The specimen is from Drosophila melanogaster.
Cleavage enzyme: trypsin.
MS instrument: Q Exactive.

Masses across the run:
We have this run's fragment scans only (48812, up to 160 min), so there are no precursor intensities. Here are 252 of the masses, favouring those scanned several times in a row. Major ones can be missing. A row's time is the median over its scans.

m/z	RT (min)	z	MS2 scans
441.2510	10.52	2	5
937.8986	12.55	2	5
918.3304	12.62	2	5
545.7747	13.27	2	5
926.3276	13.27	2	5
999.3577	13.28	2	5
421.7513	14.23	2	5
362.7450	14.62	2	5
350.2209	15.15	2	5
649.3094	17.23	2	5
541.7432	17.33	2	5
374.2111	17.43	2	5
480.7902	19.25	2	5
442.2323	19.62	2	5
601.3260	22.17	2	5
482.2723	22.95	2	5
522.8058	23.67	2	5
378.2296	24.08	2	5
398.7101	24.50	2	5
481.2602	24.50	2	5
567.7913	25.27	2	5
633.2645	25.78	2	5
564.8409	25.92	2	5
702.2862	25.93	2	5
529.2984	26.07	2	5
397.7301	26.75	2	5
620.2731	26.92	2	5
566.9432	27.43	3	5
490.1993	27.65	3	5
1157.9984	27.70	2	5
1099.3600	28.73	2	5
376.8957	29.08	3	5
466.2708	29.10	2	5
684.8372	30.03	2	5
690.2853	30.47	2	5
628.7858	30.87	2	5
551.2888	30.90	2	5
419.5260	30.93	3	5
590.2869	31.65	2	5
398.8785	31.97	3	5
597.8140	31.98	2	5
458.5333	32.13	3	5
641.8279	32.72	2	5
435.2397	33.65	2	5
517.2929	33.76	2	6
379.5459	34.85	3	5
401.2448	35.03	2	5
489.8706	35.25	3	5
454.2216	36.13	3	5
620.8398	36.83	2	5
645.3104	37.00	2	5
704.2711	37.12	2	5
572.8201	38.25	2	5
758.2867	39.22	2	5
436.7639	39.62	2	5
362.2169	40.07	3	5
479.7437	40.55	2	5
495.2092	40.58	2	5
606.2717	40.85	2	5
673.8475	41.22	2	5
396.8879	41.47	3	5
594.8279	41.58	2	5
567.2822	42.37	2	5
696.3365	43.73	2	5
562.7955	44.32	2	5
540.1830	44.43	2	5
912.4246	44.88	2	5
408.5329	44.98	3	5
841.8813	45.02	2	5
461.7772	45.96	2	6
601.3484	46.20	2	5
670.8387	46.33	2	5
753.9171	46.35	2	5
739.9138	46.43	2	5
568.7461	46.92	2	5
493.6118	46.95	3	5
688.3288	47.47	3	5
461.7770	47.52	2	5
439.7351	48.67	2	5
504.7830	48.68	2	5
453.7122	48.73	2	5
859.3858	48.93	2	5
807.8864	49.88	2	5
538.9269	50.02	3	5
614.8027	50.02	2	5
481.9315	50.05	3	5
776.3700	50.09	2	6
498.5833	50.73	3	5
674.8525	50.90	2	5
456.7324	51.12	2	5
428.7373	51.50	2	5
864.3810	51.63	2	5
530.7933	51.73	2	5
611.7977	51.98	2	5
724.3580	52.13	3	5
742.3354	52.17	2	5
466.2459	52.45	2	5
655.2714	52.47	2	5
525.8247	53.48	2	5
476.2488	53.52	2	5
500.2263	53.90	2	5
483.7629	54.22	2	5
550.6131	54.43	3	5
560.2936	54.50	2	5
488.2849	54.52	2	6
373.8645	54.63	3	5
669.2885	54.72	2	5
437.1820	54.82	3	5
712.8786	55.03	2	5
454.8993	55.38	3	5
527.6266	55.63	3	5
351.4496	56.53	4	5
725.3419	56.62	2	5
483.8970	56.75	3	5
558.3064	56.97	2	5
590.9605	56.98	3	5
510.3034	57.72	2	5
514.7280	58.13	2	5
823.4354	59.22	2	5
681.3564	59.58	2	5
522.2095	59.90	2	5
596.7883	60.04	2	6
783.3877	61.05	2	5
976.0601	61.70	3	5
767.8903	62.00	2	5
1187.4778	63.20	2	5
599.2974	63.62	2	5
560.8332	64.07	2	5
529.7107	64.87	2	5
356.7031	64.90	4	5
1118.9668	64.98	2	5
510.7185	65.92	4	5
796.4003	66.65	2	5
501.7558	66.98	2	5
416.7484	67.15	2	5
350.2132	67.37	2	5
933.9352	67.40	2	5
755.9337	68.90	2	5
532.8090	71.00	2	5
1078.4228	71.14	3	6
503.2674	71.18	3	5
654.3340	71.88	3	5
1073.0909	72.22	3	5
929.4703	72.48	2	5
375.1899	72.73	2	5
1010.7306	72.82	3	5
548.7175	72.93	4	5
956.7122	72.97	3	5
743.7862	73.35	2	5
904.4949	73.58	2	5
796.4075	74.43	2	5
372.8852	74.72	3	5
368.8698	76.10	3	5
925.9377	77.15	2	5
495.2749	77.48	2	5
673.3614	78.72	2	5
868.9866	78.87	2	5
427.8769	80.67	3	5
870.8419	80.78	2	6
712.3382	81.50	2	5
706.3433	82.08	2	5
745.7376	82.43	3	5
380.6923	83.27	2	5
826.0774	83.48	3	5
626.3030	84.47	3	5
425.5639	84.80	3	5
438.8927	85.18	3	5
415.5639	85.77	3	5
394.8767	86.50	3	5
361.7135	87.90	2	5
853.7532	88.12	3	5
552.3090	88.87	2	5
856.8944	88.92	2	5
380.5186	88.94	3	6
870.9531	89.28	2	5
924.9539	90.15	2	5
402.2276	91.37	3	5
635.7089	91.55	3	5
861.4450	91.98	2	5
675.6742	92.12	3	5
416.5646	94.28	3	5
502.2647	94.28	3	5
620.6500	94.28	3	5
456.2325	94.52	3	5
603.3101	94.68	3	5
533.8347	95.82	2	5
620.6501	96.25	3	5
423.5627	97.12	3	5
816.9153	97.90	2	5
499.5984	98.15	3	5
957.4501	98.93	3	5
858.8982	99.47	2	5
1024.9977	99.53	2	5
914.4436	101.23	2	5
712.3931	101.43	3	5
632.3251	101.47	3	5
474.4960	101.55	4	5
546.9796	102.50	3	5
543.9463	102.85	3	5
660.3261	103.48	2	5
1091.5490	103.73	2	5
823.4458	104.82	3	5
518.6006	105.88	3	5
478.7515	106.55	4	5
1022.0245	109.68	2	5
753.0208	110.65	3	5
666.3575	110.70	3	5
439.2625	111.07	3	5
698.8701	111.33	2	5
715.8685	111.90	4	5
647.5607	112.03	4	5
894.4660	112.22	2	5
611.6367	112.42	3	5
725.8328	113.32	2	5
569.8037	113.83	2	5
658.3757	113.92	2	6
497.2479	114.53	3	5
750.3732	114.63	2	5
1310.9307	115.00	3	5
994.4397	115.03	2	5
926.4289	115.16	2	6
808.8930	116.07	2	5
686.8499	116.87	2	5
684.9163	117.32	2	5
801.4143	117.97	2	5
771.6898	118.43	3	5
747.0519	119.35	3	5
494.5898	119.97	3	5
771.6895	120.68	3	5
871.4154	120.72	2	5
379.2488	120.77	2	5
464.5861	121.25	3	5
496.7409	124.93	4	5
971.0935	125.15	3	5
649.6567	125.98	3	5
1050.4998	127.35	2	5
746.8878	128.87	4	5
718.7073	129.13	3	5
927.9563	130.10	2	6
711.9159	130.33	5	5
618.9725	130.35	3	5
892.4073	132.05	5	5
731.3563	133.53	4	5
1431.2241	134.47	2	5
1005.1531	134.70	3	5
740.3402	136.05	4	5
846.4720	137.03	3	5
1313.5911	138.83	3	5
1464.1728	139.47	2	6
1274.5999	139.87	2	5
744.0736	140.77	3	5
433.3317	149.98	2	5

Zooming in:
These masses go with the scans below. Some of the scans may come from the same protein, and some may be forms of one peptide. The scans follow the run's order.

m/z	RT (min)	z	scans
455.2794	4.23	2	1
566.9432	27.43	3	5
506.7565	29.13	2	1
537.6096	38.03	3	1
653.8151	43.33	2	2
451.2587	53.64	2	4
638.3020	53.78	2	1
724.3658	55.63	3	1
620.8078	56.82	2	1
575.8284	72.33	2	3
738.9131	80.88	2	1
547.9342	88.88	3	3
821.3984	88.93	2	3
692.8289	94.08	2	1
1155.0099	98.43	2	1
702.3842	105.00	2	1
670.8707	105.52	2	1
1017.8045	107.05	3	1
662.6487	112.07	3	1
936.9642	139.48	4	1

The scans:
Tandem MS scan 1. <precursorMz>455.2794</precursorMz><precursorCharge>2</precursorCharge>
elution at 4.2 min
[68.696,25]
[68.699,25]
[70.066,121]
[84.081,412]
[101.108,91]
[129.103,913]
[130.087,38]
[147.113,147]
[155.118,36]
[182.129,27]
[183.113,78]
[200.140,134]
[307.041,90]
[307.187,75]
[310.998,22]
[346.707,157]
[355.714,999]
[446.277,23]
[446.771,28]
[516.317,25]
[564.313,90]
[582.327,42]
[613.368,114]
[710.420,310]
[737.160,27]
Putative peptide: KAPPGPSKK (confidence 99%)
Protein: Zinc finger CCCH domain-containing protein 15 homolog (CG8635, Q7JWR9)
Annotation:
P immonium	70.066
K-NH3 immonium	84.081
a1+	101.108
y1-H2O+	129.103
y1-NH3+	130.087
y1+	147.113
b2-H2O+	182.129
b2-NH3+	183.113
b2+	200.140
y6++	307.187
y7-H2O++	346.707
y7++	355.714
p-H2O++	446.277
p-NH3++	446.771
y5+	516.317
internal PPGPSK	564.313
y6+	613.368
y7+	710.420

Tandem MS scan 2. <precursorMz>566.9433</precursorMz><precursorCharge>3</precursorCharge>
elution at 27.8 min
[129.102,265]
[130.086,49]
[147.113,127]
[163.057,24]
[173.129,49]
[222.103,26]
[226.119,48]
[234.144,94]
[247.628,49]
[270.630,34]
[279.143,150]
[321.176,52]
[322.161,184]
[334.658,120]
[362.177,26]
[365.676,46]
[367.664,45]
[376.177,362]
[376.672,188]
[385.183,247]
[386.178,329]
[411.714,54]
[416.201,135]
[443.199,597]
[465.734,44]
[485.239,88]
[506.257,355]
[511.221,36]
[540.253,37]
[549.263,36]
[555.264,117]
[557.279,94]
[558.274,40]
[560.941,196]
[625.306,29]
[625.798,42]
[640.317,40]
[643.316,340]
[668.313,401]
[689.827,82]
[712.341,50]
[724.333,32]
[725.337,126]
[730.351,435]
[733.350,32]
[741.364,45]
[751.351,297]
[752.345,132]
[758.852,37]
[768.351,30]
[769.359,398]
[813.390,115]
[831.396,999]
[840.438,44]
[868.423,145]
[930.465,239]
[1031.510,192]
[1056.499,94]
Putative peptide: RNDGPQTVTSHGQSSK (confidence 99%)
Protein: Uncharacterized protein, isoform F (Dmel\CG42354, M9PHV4)
Annotation:
y1-H2O+	129.102
y1-NH3+	130.086
y1+	147.113
b4++	222.103
internal PQ	226.119
y2+	234.144
b5++	270.630
y3+	321.176
y6++	322.161
b6++	334.658
y7++	365.676
b7-H2O++	376.177
b7-NH3++	376.672
b7++	385.183
b3+	386.178
y8++	416.201
b4+	443.199
y9++	465.734
b9++	485.239
y5+	506.257
b5+	540.253
p-H2O+++	560.941
y6-H2O+	625.306
b12++	625.798
a6+	640.317
y6+	643.316
b6+	668.313
b13++	689.827
y7-H2O+	712.341
b14-H2O++	724.333
y7+	730.351
a7+	741.364
b7-H2O+	751.351
b15-NH3++	768.351
b7+	769.359
y8-H2O+	813.390
y8+	831.396
b8+	868.423
y9+	930.465
y10+	1031.510
b10+	1056.499

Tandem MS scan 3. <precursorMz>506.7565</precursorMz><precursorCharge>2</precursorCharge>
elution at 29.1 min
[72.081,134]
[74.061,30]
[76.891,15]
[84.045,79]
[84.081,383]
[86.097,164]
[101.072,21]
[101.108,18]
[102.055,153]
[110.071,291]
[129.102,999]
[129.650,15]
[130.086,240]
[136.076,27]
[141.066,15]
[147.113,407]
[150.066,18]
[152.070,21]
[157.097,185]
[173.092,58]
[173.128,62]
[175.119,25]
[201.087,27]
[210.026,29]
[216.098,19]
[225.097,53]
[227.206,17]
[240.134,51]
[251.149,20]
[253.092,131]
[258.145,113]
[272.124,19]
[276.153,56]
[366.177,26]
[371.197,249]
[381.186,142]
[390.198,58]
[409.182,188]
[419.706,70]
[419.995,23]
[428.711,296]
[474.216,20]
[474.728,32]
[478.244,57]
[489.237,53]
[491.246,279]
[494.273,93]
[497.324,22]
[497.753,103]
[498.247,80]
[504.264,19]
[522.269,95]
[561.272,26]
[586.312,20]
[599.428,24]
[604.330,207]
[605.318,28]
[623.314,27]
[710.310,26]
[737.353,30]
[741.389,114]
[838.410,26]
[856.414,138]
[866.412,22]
Putative peptide: GVDHITNEK (confidence 99%)
Protein: Isoform BABDB of Myosin heavy chain, muscle (Mhc, P05661-3) (or a close relative)
Annotation:
V immonium	72.081
T immonium	74.061
E-H2O immonium	84.045
K-NH3 immonium	84.081
L/I immonium	86.097
K immonium	101.108
E immonium	102.055
H immonium	110.071
a2+	129.102
y1-NH3+	130.086
y1+	147.113
b2+	157.097
internal TN	216.098
internal DH-CO	225.097
internal HI	251.149
internal DH	253.092
y2-H2O+	258.145
b3+	272.124
y2+	276.153
internal DHI	366.177
y6++	371.197
a4+	381.186
y3+	390.198
b4+	409.182
y7-H2O++	419.706
y7++	428.711
y4-NH3+	474.216
y8++	478.244
y4+	491.246
a5+	494.273
p-H2O++	497.753
p-NH3++	498.247
b5+	522.269
y5+	604.330
b6+	623.314
b7+	737.353
y6+	741.389
y7-H2O+	838.410
y7+	856.414

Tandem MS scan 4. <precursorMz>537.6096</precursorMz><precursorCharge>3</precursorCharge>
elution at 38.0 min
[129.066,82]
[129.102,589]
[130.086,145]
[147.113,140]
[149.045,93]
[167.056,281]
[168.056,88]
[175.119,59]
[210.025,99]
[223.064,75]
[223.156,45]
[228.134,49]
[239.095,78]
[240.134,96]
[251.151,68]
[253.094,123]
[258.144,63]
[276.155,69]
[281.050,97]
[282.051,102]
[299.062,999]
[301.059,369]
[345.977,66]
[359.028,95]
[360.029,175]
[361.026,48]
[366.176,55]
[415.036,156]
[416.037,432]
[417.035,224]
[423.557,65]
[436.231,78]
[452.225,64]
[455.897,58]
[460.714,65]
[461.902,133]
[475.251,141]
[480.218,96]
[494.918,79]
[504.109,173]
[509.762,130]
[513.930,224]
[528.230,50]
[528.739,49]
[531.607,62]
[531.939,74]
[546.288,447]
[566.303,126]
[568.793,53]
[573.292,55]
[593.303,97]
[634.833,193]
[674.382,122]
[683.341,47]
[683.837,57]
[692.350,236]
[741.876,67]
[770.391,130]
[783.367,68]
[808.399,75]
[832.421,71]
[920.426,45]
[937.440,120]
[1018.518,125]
Putative peptide: AGVDHITNEKAAQEK (confidence 99%)
Protein: Isoform BABDB of Myosin heavy chain, muscle (Mhc, P05661-3) (or a close relative)
Annotation:
b2+	129.066
y1-H2O+	129.102
y1-NH3+	130.086
y1+	147.113
b3+	228.134
y2-H2O+	258.144
y2+	276.155
internal DHI	366.176
a5+	452.225
b9-NH3++	460.714
y12+++	461.902
y4+	475.251
b5+	480.218
y9++	509.762
y14+++	513.930
p-H2O+++	531.607
p-NH3+++	531.939
y5+	546.288
y10++	566.303
b11++	568.793
b6+	593.303
y11++	634.833
y6+	674.382
y12-H2O++	683.341
y12-NH3++	683.837
y12++	692.350
y13++	741.876
y14++	770.391
b8+	808.399
b9+	937.440
y9+	1018.518

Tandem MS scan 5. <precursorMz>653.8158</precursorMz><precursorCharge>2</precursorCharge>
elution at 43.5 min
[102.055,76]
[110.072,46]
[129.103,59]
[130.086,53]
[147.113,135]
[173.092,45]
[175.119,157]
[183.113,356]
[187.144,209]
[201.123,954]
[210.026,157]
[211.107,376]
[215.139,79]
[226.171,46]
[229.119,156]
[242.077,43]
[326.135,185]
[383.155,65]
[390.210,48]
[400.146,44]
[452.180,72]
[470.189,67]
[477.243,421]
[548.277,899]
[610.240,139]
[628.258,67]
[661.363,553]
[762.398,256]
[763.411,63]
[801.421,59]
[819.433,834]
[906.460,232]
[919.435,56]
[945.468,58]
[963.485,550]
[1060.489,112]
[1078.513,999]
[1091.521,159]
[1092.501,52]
Putative peptide: EVDGSGTIASTNR (confidence 99%)
Protein: Zinc finger CCCH domain-containing protein 15 homolog (CG8635, Q7JWR9)
Annotation:
a1+	102.055
y1+	175.119
internal TI-CO	187.144
a2+	201.123
b2-H2O+	211.107
internal TI	215.139
b2+	229.119
b3-H2O+	326.135
b4-H2O+	383.155
y3+	390.210
b5-H2O+	470.189
y4+	477.243
y5+	548.277
b7-H2O+	628.258
y6+	661.363
y8-H2O+	801.421
y8+	819.433
y9+	906.460
y10-H2O+	945.468
y10+	963.485
y11+	1078.513

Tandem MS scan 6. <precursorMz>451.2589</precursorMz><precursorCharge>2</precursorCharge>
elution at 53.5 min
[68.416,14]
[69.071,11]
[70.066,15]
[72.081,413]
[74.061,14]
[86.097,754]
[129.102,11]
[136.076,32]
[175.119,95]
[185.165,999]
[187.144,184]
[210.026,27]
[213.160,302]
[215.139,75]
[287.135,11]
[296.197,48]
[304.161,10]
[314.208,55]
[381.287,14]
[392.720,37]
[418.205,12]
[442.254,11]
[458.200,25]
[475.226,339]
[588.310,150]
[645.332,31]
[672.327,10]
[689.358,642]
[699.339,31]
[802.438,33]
Putative peptide: TLVIGNER (confidence 95%)
Protein: Dynein axonemal intermediate chain 4 (Dic61B, Q8IGZ6)
Annotation:
V immonium	72.081
a1+	74.061
L/I immonium	86.097
y1+	175.119
internal LV-CO	185.165
a2+	187.144
internal LV	213.160
b2+	215.139
y2-NH3+	287.135
b3-H2O+	296.197
y2+	304.161
b3+	314.208
y3+	418.205
p-H2O++	442.254
y4-NH3+	458.200
y4+	475.226
y5+	588.310

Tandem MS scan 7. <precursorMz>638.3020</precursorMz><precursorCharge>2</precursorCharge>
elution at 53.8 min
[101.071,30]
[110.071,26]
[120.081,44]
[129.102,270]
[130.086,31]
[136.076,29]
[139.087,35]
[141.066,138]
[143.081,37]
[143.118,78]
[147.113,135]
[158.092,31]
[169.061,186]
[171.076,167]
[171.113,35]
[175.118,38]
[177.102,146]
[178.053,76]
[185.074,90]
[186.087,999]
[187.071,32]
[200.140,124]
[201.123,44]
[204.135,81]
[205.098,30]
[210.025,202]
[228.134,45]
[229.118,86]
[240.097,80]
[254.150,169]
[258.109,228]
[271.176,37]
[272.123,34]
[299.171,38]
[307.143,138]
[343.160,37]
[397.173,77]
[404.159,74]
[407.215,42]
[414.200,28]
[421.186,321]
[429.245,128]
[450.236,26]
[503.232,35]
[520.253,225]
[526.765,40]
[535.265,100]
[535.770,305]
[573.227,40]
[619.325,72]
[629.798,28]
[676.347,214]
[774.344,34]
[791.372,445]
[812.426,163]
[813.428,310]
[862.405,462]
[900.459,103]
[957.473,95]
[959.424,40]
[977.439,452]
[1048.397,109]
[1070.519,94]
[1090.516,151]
Putative peptide: ANIDAN(+0.98)GVVNC(+57.02)K (confidence 99%)
Protein: ATP-dependent 6-phosphofructokinase (Pfk, P52034)
Annotation:
y1-H2O+	129.102
y1-NH3+	130.086
y1+	147.113
a2+	158.092
b2-NH3+	169.061
b2+	186.087
internal DA	187.071
internal NI-CO	200.140
internal ID-CO	201.123
internal NI	228.134
internal ID	229.118
a3+	271.176
internal N(+0.98)GV	272.123
b3+	299.171
y2+	307.143
internal NID	343.160
b4-NH3+	397.173
y3-NH3+	404.159
b4+	414.200
y3+	421.186
y4-NH3+	503.232
y4+	520.253
y5+	619.325
p-NH3++	629.798
y6+	676.347
y7-NH3+	774.344
y7+	791.372
y8+	862.405
y9-H2O+	959.424
y9+	977.439
y10+	1090.516

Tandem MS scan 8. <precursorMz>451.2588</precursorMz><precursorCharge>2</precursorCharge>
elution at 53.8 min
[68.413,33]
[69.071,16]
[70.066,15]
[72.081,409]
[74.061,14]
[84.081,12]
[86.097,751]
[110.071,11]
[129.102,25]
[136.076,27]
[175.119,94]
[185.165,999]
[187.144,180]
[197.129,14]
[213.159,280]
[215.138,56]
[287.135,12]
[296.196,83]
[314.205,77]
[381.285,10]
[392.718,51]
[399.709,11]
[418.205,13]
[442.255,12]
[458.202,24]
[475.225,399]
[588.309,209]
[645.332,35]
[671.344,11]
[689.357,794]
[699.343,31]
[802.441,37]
Same precursor as scan 6 and at about the same time. Recurring here: scan 6's b2+, b3+, y1+, y3+, y4+ and y5+.
Putative peptide: TLVIGNER (confidence 85%)
Protein: Dynein axonemal intermediate chain 4 (Dic61B, Q8IGZ6)
Annotation:
V immonium	72.081
a1+	74.061
L/I immonium	86.097
y1+	175.119
internal LV-CO	185.165
a2+	187.144
b2-H2O+	197.129
internal LV	213.159
b2+	215.138
y2-NH3+	287.135
b3-H2O+	296.196
b3+	314.205
y3+	418.205
p-H2O++	442.255
y4-NH3+	458.202
y4+	475.225
y5+	588.309

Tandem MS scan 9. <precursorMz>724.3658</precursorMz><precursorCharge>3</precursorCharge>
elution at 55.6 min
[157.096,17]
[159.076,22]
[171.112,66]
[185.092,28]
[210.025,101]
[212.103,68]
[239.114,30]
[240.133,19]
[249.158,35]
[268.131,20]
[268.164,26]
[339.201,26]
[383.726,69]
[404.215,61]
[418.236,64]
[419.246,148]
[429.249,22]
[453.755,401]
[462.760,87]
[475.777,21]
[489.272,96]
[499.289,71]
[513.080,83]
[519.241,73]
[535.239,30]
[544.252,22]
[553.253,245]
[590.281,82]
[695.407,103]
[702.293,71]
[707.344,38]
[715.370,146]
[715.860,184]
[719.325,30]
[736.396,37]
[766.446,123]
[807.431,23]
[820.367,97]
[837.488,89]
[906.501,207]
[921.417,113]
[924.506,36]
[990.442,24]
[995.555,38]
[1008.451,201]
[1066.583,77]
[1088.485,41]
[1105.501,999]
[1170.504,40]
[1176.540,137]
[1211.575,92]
Putative peptide: VAEKAPVAASAAPSTTEADQEK (confidence 99%)
Protein: Translation initiation factor eIF2B subunit delta (eIF2Bdelta, Q9W1Q8)
Annotation:
internal PS-CO	157.096
internal AS	159.076
b2+	171.112
internal PS	185.092
internal AAP	240.133
internal APV	268.164
b7-H2O++	339.201
b8++	383.726
y3+	404.215
b9++	419.246
b10-H2O++	453.755
b10++	462.760
b11-H2O++	489.272
b5+	499.289
y4+	519.241
y10-H2O++	544.252
y10++	553.253
y5+	590.281
b7+	695.407
y6-NH3+	702.293
y6+	719.325
b8+	766.446
y7+	820.367
b9+	837.488
b10-H2O+	906.501
y8+	921.417
b10+	924.506
y9-H2O+	990.442
b11+	995.555
y9+	1008.451
b12+	1066.583
y10-NH3+	1088.485
y10+	1105.501
y11+	1176.540

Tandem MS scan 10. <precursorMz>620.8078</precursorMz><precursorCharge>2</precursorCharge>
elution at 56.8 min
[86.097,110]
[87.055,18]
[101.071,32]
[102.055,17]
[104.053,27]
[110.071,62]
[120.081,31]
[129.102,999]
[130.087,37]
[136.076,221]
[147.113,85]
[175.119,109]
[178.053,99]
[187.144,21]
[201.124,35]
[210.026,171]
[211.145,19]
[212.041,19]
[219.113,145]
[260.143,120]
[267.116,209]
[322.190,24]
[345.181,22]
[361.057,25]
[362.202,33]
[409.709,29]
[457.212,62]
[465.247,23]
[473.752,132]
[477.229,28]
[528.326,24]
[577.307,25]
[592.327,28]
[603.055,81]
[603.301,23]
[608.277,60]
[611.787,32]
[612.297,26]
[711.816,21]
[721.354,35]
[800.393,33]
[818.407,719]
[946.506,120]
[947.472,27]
Putative peptide: YMKPLMDQSK (confidence 99%)
Protein: Small ribosomal subunit protein uS9m (mRpS9, Q8SXF0)
Annotation:
L/I immonium	86.097
Q immonium	101.071
M immonium	104.053
y1-H2O+	129.102
y1-NH3+	130.087
Y immonium	136.076
y1+	147.113
internal PL	211.145
internal MK	260.143
a2+	267.116
y3-NH3+	345.181
y3+	362.202
y7++	409.709
internal PLMD	457.212
y8-NH3++	465.247
y8++	473.752
y4+	477.229
y5+	608.277
p-NH3++	612.297
y6+	721.354
y7-H2O+	800.393
y7+	818.407
y8+	946.506

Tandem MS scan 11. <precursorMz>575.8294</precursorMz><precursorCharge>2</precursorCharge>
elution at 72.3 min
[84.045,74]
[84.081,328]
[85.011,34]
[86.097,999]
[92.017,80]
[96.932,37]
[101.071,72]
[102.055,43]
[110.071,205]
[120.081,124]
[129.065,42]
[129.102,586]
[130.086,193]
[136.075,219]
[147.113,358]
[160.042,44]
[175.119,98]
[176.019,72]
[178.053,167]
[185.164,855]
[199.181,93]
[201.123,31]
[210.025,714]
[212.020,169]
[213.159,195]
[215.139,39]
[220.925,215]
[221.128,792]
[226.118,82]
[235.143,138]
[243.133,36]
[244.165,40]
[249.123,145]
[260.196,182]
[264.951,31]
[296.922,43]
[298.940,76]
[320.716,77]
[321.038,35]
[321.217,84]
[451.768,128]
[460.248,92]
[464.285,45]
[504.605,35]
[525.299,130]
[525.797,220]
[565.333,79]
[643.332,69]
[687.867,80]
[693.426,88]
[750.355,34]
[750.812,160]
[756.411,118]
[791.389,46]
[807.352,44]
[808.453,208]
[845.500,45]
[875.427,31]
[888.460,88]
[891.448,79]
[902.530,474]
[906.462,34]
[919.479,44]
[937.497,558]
Putative peptide: VIEDKTFGLK isolated at M+1 (confidence 99%)
Protein: Zinc finger CCCH domain-containing protein 15 homolog (CG8635, Q7JWR9)
Annotation:
E-H2O immonium	84.045
K-NH3 immonium	84.081
L/I immonium	86.097
E immonium	102.055
F immonium	120.081
y1-H2O+	129.102
y1-NH3+	130.086
y1+	147.113
a2+	185.164
b2+	213.159
y2+	260.196
y8-H2O++	460.248
y4+	464.285
y9++	525.797
y5+	565.333
y6+	693.426
y7+	808.453
y8-H2O+	919.479
y8+	937.497

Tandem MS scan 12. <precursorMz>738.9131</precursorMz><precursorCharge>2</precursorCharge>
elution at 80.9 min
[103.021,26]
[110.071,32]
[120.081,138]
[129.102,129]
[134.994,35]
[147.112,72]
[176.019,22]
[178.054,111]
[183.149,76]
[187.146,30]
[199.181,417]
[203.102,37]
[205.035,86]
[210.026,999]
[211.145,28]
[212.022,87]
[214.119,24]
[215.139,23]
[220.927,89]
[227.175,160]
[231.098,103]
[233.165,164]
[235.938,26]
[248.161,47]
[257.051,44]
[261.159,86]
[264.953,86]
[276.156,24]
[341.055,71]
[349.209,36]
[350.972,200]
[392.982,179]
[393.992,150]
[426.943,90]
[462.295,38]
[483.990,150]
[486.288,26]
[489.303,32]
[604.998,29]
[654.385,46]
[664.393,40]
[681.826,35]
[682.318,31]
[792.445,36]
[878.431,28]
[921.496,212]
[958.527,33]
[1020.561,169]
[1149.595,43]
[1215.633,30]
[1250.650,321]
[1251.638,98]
Putative peptide: IITEVEQTTITTK (confidence 99%)
Protein: Translation initiation factor eIF2B subunit delta (eIF2Bdelta, Q9W1Q8)
Annotation:
y1-H2O+	129.102
y1+	147.112
a2+	199.181
b2+	227.175
y2+	248.161
y3+	349.209
y4+	462.295
y6+	664.393
y7+	792.445
y8+	921.496
y9+	1020.561
y10+	1149.595
y11+	1250.650

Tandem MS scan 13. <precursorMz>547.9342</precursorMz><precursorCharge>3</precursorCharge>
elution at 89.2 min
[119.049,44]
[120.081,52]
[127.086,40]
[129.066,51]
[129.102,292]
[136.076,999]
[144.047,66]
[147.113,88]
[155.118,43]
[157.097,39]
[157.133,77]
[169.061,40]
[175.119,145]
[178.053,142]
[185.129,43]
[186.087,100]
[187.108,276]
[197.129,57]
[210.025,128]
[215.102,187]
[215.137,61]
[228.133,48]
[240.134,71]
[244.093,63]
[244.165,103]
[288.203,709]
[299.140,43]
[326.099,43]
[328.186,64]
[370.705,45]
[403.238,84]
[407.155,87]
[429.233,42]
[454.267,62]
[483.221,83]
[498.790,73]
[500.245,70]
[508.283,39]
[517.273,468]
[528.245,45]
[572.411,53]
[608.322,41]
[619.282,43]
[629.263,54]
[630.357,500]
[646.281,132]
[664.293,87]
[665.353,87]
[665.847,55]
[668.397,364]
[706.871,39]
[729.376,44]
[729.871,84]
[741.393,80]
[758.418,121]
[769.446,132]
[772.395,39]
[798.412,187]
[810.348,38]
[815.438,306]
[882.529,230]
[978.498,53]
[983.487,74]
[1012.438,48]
Putative peptide: EKNEYYGQLNDLR (confidence 99%)
Protein: Isoform BABDB of Myosin heavy chain, muscle (Mhc, P05661-3) (or a close relative)
Annotation:
Y immonium	136.076
y1+	175.119
internal GQ	186.087
internal LN	228.133
b2-H2O+	240.134
internal NE	244.093
y2+	288.203
y6-H2O++	370.705
internal NEY	407.155
b4-H2O+	483.221
y4-NH3+	500.245
y4+	517.273
y5+	630.357
b5-H2O+	646.281
b5+	664.293
y6-NH3+	741.393
y6+	758.418
y7-NH3+	798.412
y7+	815.438
y8+	978.498
b8+	1012.438

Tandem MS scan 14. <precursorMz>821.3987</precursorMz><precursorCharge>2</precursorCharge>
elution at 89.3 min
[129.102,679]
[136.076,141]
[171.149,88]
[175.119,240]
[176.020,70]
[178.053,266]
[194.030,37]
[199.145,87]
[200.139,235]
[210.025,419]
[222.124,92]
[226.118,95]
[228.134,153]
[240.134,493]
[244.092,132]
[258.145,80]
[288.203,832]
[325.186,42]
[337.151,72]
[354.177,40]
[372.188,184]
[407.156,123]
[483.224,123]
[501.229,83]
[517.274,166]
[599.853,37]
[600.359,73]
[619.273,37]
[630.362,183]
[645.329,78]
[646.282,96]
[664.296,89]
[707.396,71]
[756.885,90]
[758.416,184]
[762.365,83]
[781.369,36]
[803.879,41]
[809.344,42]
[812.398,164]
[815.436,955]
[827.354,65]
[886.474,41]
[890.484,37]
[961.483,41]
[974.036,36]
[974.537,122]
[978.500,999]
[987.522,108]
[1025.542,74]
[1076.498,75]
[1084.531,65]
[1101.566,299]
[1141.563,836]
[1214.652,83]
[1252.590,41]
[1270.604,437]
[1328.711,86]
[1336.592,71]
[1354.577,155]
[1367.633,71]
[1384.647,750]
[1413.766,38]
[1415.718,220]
The same neutral mass as scan 13, at another charge and at about the same time. Recurring here: scan 13's b5+, y1+, y2+, y4+, y5+, y6+, y7+ and y8+.
Putative peptide: EKNEYYGQLNDLR (confidence 99%)
Protein: Isoform BABDB of Myosin heavy chain, muscle (Mhc, P05661-3) (or a close relative)
Annotation:
Y immonium	136.076
y1+	175.119
internal LN-CO	200.139
internal LN	228.134
b2-H2O+	240.134
internal NE	244.092
b2+	258.145
y2+	288.203
b3-H2O+	354.177
b3+	372.188
internal NEY	407.156
b4-H2O+	483.224
b4+	501.229
y4+	517.274
y5+	630.362
b5-H2O+	646.282
b5+	664.296
y6+	758.416
b6-H2O+	809.344
p-H2O++	812.398
y7+	815.436
b6+	827.354
y8+	978.500
y9+	1141.563
y10-H2O+	1252.590
y10+	1270.604
b11-H2O+	1336.592
y11-NH3+	1367.633
y11+	1384.647

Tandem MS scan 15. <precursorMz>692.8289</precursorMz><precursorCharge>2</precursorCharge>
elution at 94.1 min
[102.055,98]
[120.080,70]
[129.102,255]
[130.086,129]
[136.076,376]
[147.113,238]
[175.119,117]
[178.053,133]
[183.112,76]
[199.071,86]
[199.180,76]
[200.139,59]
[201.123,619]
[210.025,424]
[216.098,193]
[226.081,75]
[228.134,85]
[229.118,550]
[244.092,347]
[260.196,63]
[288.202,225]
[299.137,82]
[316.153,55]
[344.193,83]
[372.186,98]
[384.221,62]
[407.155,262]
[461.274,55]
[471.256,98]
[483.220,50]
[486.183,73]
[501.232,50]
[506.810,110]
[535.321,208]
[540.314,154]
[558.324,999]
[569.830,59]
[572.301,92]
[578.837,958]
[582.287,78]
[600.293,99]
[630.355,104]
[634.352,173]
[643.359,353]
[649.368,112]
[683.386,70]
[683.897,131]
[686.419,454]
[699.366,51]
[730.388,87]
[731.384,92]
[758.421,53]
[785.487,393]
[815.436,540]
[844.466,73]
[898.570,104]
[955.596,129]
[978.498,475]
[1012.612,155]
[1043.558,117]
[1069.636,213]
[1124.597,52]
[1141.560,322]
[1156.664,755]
Compared with scan 13, the neutral mass is about 257.14 Da lighter. Recurring here: scan 13's y1+, y2+, y5+, y7+ and y8+. Moved by the same mass: scan 13's b5+ to 407.155 (b3+ here).
Putative peptide: NEYYGQLNDLR (confidence 99%)
Protein: Isoform BABDB of Myosin heavy chain, muscle (Mhc, P05661-3) (or a close relative)
Annotation:
E immonium	102.055
Y immonium	136.076
y1+	175.119
a2+	216.098
b2-H2O+	226.081
b2+	244.092
y2+	288.202
b3+	407.155
y5+	630.355
y7+	815.436
y8+	978.498
y9+	1141.560

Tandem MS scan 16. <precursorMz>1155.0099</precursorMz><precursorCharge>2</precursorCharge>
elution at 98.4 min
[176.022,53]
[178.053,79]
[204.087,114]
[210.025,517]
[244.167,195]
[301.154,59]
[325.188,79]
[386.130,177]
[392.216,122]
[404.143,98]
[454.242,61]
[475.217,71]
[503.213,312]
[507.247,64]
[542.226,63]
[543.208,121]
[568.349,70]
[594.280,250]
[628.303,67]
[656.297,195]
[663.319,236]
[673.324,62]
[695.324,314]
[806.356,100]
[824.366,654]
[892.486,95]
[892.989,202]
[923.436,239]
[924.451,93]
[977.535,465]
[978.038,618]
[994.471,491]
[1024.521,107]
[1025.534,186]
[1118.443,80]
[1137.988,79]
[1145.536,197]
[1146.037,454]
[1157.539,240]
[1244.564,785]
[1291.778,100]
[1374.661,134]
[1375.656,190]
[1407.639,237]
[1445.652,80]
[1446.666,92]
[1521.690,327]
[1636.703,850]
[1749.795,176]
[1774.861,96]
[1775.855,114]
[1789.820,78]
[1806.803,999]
Putative peptide: SDSNVGIDNYSYAVETSDGTSK (confidence 99%)
Protein: RE62456p (Cpr65Ax2, Q8SYH3)
Annotation:
internal SNV	301.154
b4-H2O+	386.130
y4+	392.216
b4+	404.143
a5+	475.217
b5+	503.213
y5+	507.247
b6-H2O+	542.226
b6-NH3+	543.208
y6+	594.280
b7-NH3+	656.297
b7+	673.324
y7+	695.324
y8-H2O+	806.356
y8+	824.366
y9+	923.436
y10+	994.471
y11+	1157.539
y12+	1244.564
y13+	1407.639
y14+	1521.690
y15+	1636.703
y16+	1749.795
y17+	1806.803

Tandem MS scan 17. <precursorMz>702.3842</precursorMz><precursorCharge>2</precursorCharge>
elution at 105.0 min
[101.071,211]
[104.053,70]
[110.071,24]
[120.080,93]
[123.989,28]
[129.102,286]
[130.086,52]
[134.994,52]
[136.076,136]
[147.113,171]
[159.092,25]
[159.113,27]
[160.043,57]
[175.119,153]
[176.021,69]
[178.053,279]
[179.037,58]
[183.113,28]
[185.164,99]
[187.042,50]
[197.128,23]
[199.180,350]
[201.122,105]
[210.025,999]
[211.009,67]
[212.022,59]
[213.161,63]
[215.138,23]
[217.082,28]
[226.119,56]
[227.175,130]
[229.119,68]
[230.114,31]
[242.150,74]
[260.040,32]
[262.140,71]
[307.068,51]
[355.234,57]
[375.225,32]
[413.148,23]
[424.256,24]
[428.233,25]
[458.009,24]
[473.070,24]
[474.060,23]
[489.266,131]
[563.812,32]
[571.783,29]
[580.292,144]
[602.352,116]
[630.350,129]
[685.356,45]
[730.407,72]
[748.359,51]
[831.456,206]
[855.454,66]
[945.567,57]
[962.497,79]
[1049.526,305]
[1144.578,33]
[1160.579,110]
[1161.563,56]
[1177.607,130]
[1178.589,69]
Putative peptide: LLQSMTQLNLDK (confidence 99%)
Protein: GH07821p (mRpS22, Q9VAY9)
Annotation:
Q immonium	101.071
M immonium	104.053
y1-H2O+	129.102
y1-NH3+	130.086
y1+	147.113
a2+	199.180
b2+	227.175
y2+	262.140
b3+	355.234
y3+	375.225
b4-H2O+	424.256
y4+	489.266
y10-H2O++	580.292
y5+	602.352
y6+	730.407
y7+	831.456
y8+	962.497
y9+	1049.526

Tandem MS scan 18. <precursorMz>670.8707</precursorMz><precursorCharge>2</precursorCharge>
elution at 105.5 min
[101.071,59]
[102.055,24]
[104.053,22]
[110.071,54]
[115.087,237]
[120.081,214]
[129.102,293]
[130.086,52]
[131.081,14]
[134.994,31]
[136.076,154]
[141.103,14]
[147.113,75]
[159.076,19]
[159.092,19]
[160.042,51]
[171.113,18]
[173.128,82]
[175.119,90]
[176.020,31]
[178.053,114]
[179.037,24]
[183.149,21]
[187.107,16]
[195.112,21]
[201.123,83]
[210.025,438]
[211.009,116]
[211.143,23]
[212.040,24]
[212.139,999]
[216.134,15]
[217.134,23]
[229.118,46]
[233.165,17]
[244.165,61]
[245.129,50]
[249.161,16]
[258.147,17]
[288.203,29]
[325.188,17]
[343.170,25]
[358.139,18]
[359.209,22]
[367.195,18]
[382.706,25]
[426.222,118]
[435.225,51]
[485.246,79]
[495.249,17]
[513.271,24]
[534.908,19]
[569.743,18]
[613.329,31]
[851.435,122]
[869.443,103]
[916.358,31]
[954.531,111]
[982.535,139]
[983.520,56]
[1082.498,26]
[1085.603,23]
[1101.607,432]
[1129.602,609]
Putative peptide: no reliable match

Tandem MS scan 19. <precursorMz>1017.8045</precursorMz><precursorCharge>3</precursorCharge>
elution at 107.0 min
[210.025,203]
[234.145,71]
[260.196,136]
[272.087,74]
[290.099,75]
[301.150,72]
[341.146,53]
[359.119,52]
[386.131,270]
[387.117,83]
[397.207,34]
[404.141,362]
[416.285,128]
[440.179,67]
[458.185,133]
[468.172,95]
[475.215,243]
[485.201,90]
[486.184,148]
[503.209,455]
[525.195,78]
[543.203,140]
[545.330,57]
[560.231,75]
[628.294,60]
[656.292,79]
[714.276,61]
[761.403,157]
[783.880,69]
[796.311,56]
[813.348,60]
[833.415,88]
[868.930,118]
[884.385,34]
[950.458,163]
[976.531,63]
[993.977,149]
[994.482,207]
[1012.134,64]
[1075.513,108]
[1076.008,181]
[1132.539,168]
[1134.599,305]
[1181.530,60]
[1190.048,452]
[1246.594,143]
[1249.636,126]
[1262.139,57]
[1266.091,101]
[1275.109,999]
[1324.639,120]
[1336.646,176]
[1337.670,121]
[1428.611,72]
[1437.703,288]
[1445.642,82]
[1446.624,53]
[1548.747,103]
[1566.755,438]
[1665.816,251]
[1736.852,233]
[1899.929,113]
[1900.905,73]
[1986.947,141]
Relative to scan 16, this peptide measures about 742.39 Da heavier. Recurring here: scan 16's b4+ and b5+. Moved by the same mass: that scan's y4+ to 1134.599 (y11+ here), y5+ to 1249.636 (y12+ here), y6+ to 1336.646 (y13+ here), y7+ to 1437.703 (y14+ here), y8+ to 1566.755 (y15+ here).
Putative peptide: SDSNVGIDNYSYAVETSDGTSKSEEGVLK (confidence 99%)
Protein: RE62456p (Cpr65Ax2, Q8SYH3)
Annotation:
y2+	260.196
b3-H2O+	272.087
b3+	290.099
internal SNV	301.150
b4-H2O+	386.131
b4-NH3+	387.117
b4+	404.141
y4+	416.285
a5+	475.215
b5-H2O+	485.201
b5-NH3+	486.184
b5+	503.209
b6-NH3+	543.203
y5+	545.330
b6+	560.231
b7-NH3+	656.292
y7+	761.403
y15++	783.880
y16++	833.415
y17++	868.930
b9-H2O+	884.385
y18++	950.458
y9+	976.531
y19++	993.977
y19++ iso1	994.482
p-NH3+++	1012.134
y20++	1075.513
y20++ iso1	1076.008
y21++	1132.539
y11+	1134.599
y22-NH3++	1181.530
y22++	1190.048
y23++	1246.594
y12+	1249.636
y24-H2O++	1266.091
y24++	1275.109
y25++	1324.639
y13+	1336.646
y14+	1437.703
y15-H2O+	1548.747
y15+	1566.755
y16+	1665.816
y17+	1736.852
y18+	1899.929
y19+	1986.947

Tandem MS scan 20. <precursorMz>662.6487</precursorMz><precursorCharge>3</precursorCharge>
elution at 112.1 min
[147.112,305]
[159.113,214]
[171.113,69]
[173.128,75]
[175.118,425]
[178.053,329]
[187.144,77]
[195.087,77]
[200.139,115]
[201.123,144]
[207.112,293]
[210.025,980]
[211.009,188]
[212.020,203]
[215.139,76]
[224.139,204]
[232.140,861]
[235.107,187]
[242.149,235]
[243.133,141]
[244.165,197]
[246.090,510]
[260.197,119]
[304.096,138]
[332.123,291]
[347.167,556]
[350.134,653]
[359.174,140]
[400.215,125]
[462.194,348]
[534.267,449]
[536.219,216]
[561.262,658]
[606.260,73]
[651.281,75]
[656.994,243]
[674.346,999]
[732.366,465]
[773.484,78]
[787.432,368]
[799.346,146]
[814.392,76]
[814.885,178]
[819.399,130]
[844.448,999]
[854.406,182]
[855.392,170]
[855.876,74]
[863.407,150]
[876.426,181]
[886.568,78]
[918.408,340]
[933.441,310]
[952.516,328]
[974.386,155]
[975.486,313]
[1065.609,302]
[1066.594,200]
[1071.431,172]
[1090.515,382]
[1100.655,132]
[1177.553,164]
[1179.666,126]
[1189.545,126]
Putative peptide: MNILGHMQQGGSPTPFDR (confidence 99%)
Protein: ATP-dependent 6-phosphofructokinase (Pfk, P52034)
Annotation:
y1+	175.118
b2+	246.090
b3+	359.174
y4+	534.267
y6+	732.366
y7+	819.399
y8+	876.426
y9+	933.441

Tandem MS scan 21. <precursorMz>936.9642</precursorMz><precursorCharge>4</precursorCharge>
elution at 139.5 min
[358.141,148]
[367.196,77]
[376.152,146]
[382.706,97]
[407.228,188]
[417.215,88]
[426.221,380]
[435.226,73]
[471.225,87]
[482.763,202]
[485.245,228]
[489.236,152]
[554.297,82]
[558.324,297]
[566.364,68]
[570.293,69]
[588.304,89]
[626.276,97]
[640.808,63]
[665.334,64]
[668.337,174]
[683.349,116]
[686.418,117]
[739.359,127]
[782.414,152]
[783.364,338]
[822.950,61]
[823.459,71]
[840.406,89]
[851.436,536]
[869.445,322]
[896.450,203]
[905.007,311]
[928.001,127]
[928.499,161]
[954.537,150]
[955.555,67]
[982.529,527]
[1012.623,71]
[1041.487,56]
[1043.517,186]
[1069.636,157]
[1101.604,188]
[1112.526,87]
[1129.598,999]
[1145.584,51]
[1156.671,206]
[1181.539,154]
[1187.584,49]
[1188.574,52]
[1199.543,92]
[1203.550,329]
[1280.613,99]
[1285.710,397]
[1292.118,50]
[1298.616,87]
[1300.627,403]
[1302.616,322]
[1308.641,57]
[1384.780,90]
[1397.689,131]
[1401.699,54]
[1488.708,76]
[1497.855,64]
Putative peptide: no reliable match

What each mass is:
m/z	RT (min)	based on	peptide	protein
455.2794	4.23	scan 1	KAPPGPSKK	CG8635
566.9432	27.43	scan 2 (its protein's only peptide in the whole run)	RNDGPQTVTSHGQSSK	Uncharacterized protein, isoform F (M9PHV4) (rests on one peptide)
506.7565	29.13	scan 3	GVDHITNEK	Mhc (or a close relative)
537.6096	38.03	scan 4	AGVDHITNEKAAQEK	Mhc (or a close relative)
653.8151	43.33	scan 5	EVDGSGTIASTNR	CG8635
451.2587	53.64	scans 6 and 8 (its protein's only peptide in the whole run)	TLVIGNER	Dic61B (rests on one peptide)
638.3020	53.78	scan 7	ANIDAN(+0.98)GVVNC(+57.02)K	Pfk
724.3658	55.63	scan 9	VAEKAPVAASAAPSTTEADQEK	eIF2Bdelta
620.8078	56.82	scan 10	YMKPLMDQSK	mRpS9
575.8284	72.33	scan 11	VIEDKTFGLK isolated at M+1	CG8635
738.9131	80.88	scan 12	IITEVEQTTITTK	eIF2Bdelta
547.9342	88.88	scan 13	EKNEYYGQLNDLR	Mhc (or a close relative)
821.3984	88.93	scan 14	EKNEYYGQLNDLR	Mhc (or a close relative)
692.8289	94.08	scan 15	NEYYGQLNDLR	Mhc (or a close relative)
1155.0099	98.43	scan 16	SDSNVGIDNYSYAVETSDGTSK	Cpr65Ax2
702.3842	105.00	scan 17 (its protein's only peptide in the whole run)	LLQSMTQLNLDK	mRpS22 (rests on one peptide)
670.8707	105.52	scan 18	unknown	-
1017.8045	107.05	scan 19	SDSNVGIDNYSYAVETSDGTSKSEEGVLK	Cpr65Ax2
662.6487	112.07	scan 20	MNILGHMQQGGSPTPFDR	Pfk
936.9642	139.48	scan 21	unknown	-

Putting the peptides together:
- Scans 1, 5 and 11: 3 peptides of Zinc finger CCCH domain-containing protein 15 homolog (CG8635, Q7JWR9). These scans cover residues 5-13, 22-31 and 333-345 of its 404 residues.
- Scans 3, 4, 13, 14 and 15: 4 peptides of Isoform BABDB of Myosin heavy chain, muscle (Mhc, P05661-3). These scans cover residues 1219-1246 of its 1962 residues. Each could also come from a close relative.
- Scans 7 and 20: 2 peptides of ATP-dependent 6-phosphofructokinase (Pfk, P52034). These scans cover residues 665-682 and 702-713 of its 788 residues.
- Scans 9 and 12: 2 peptides of Translation initiation factor eIF2B subunit delta (eIF2Bdelta, Q9W1Q8). These scans cover residues 108-120 and 191-212 of its 626 residues.
- Scans 16 and 19: 2 peptides of RE62456p (Cpr65Ax2, Q8SYH3). These scans cover residues 25-53 of its 102 residues.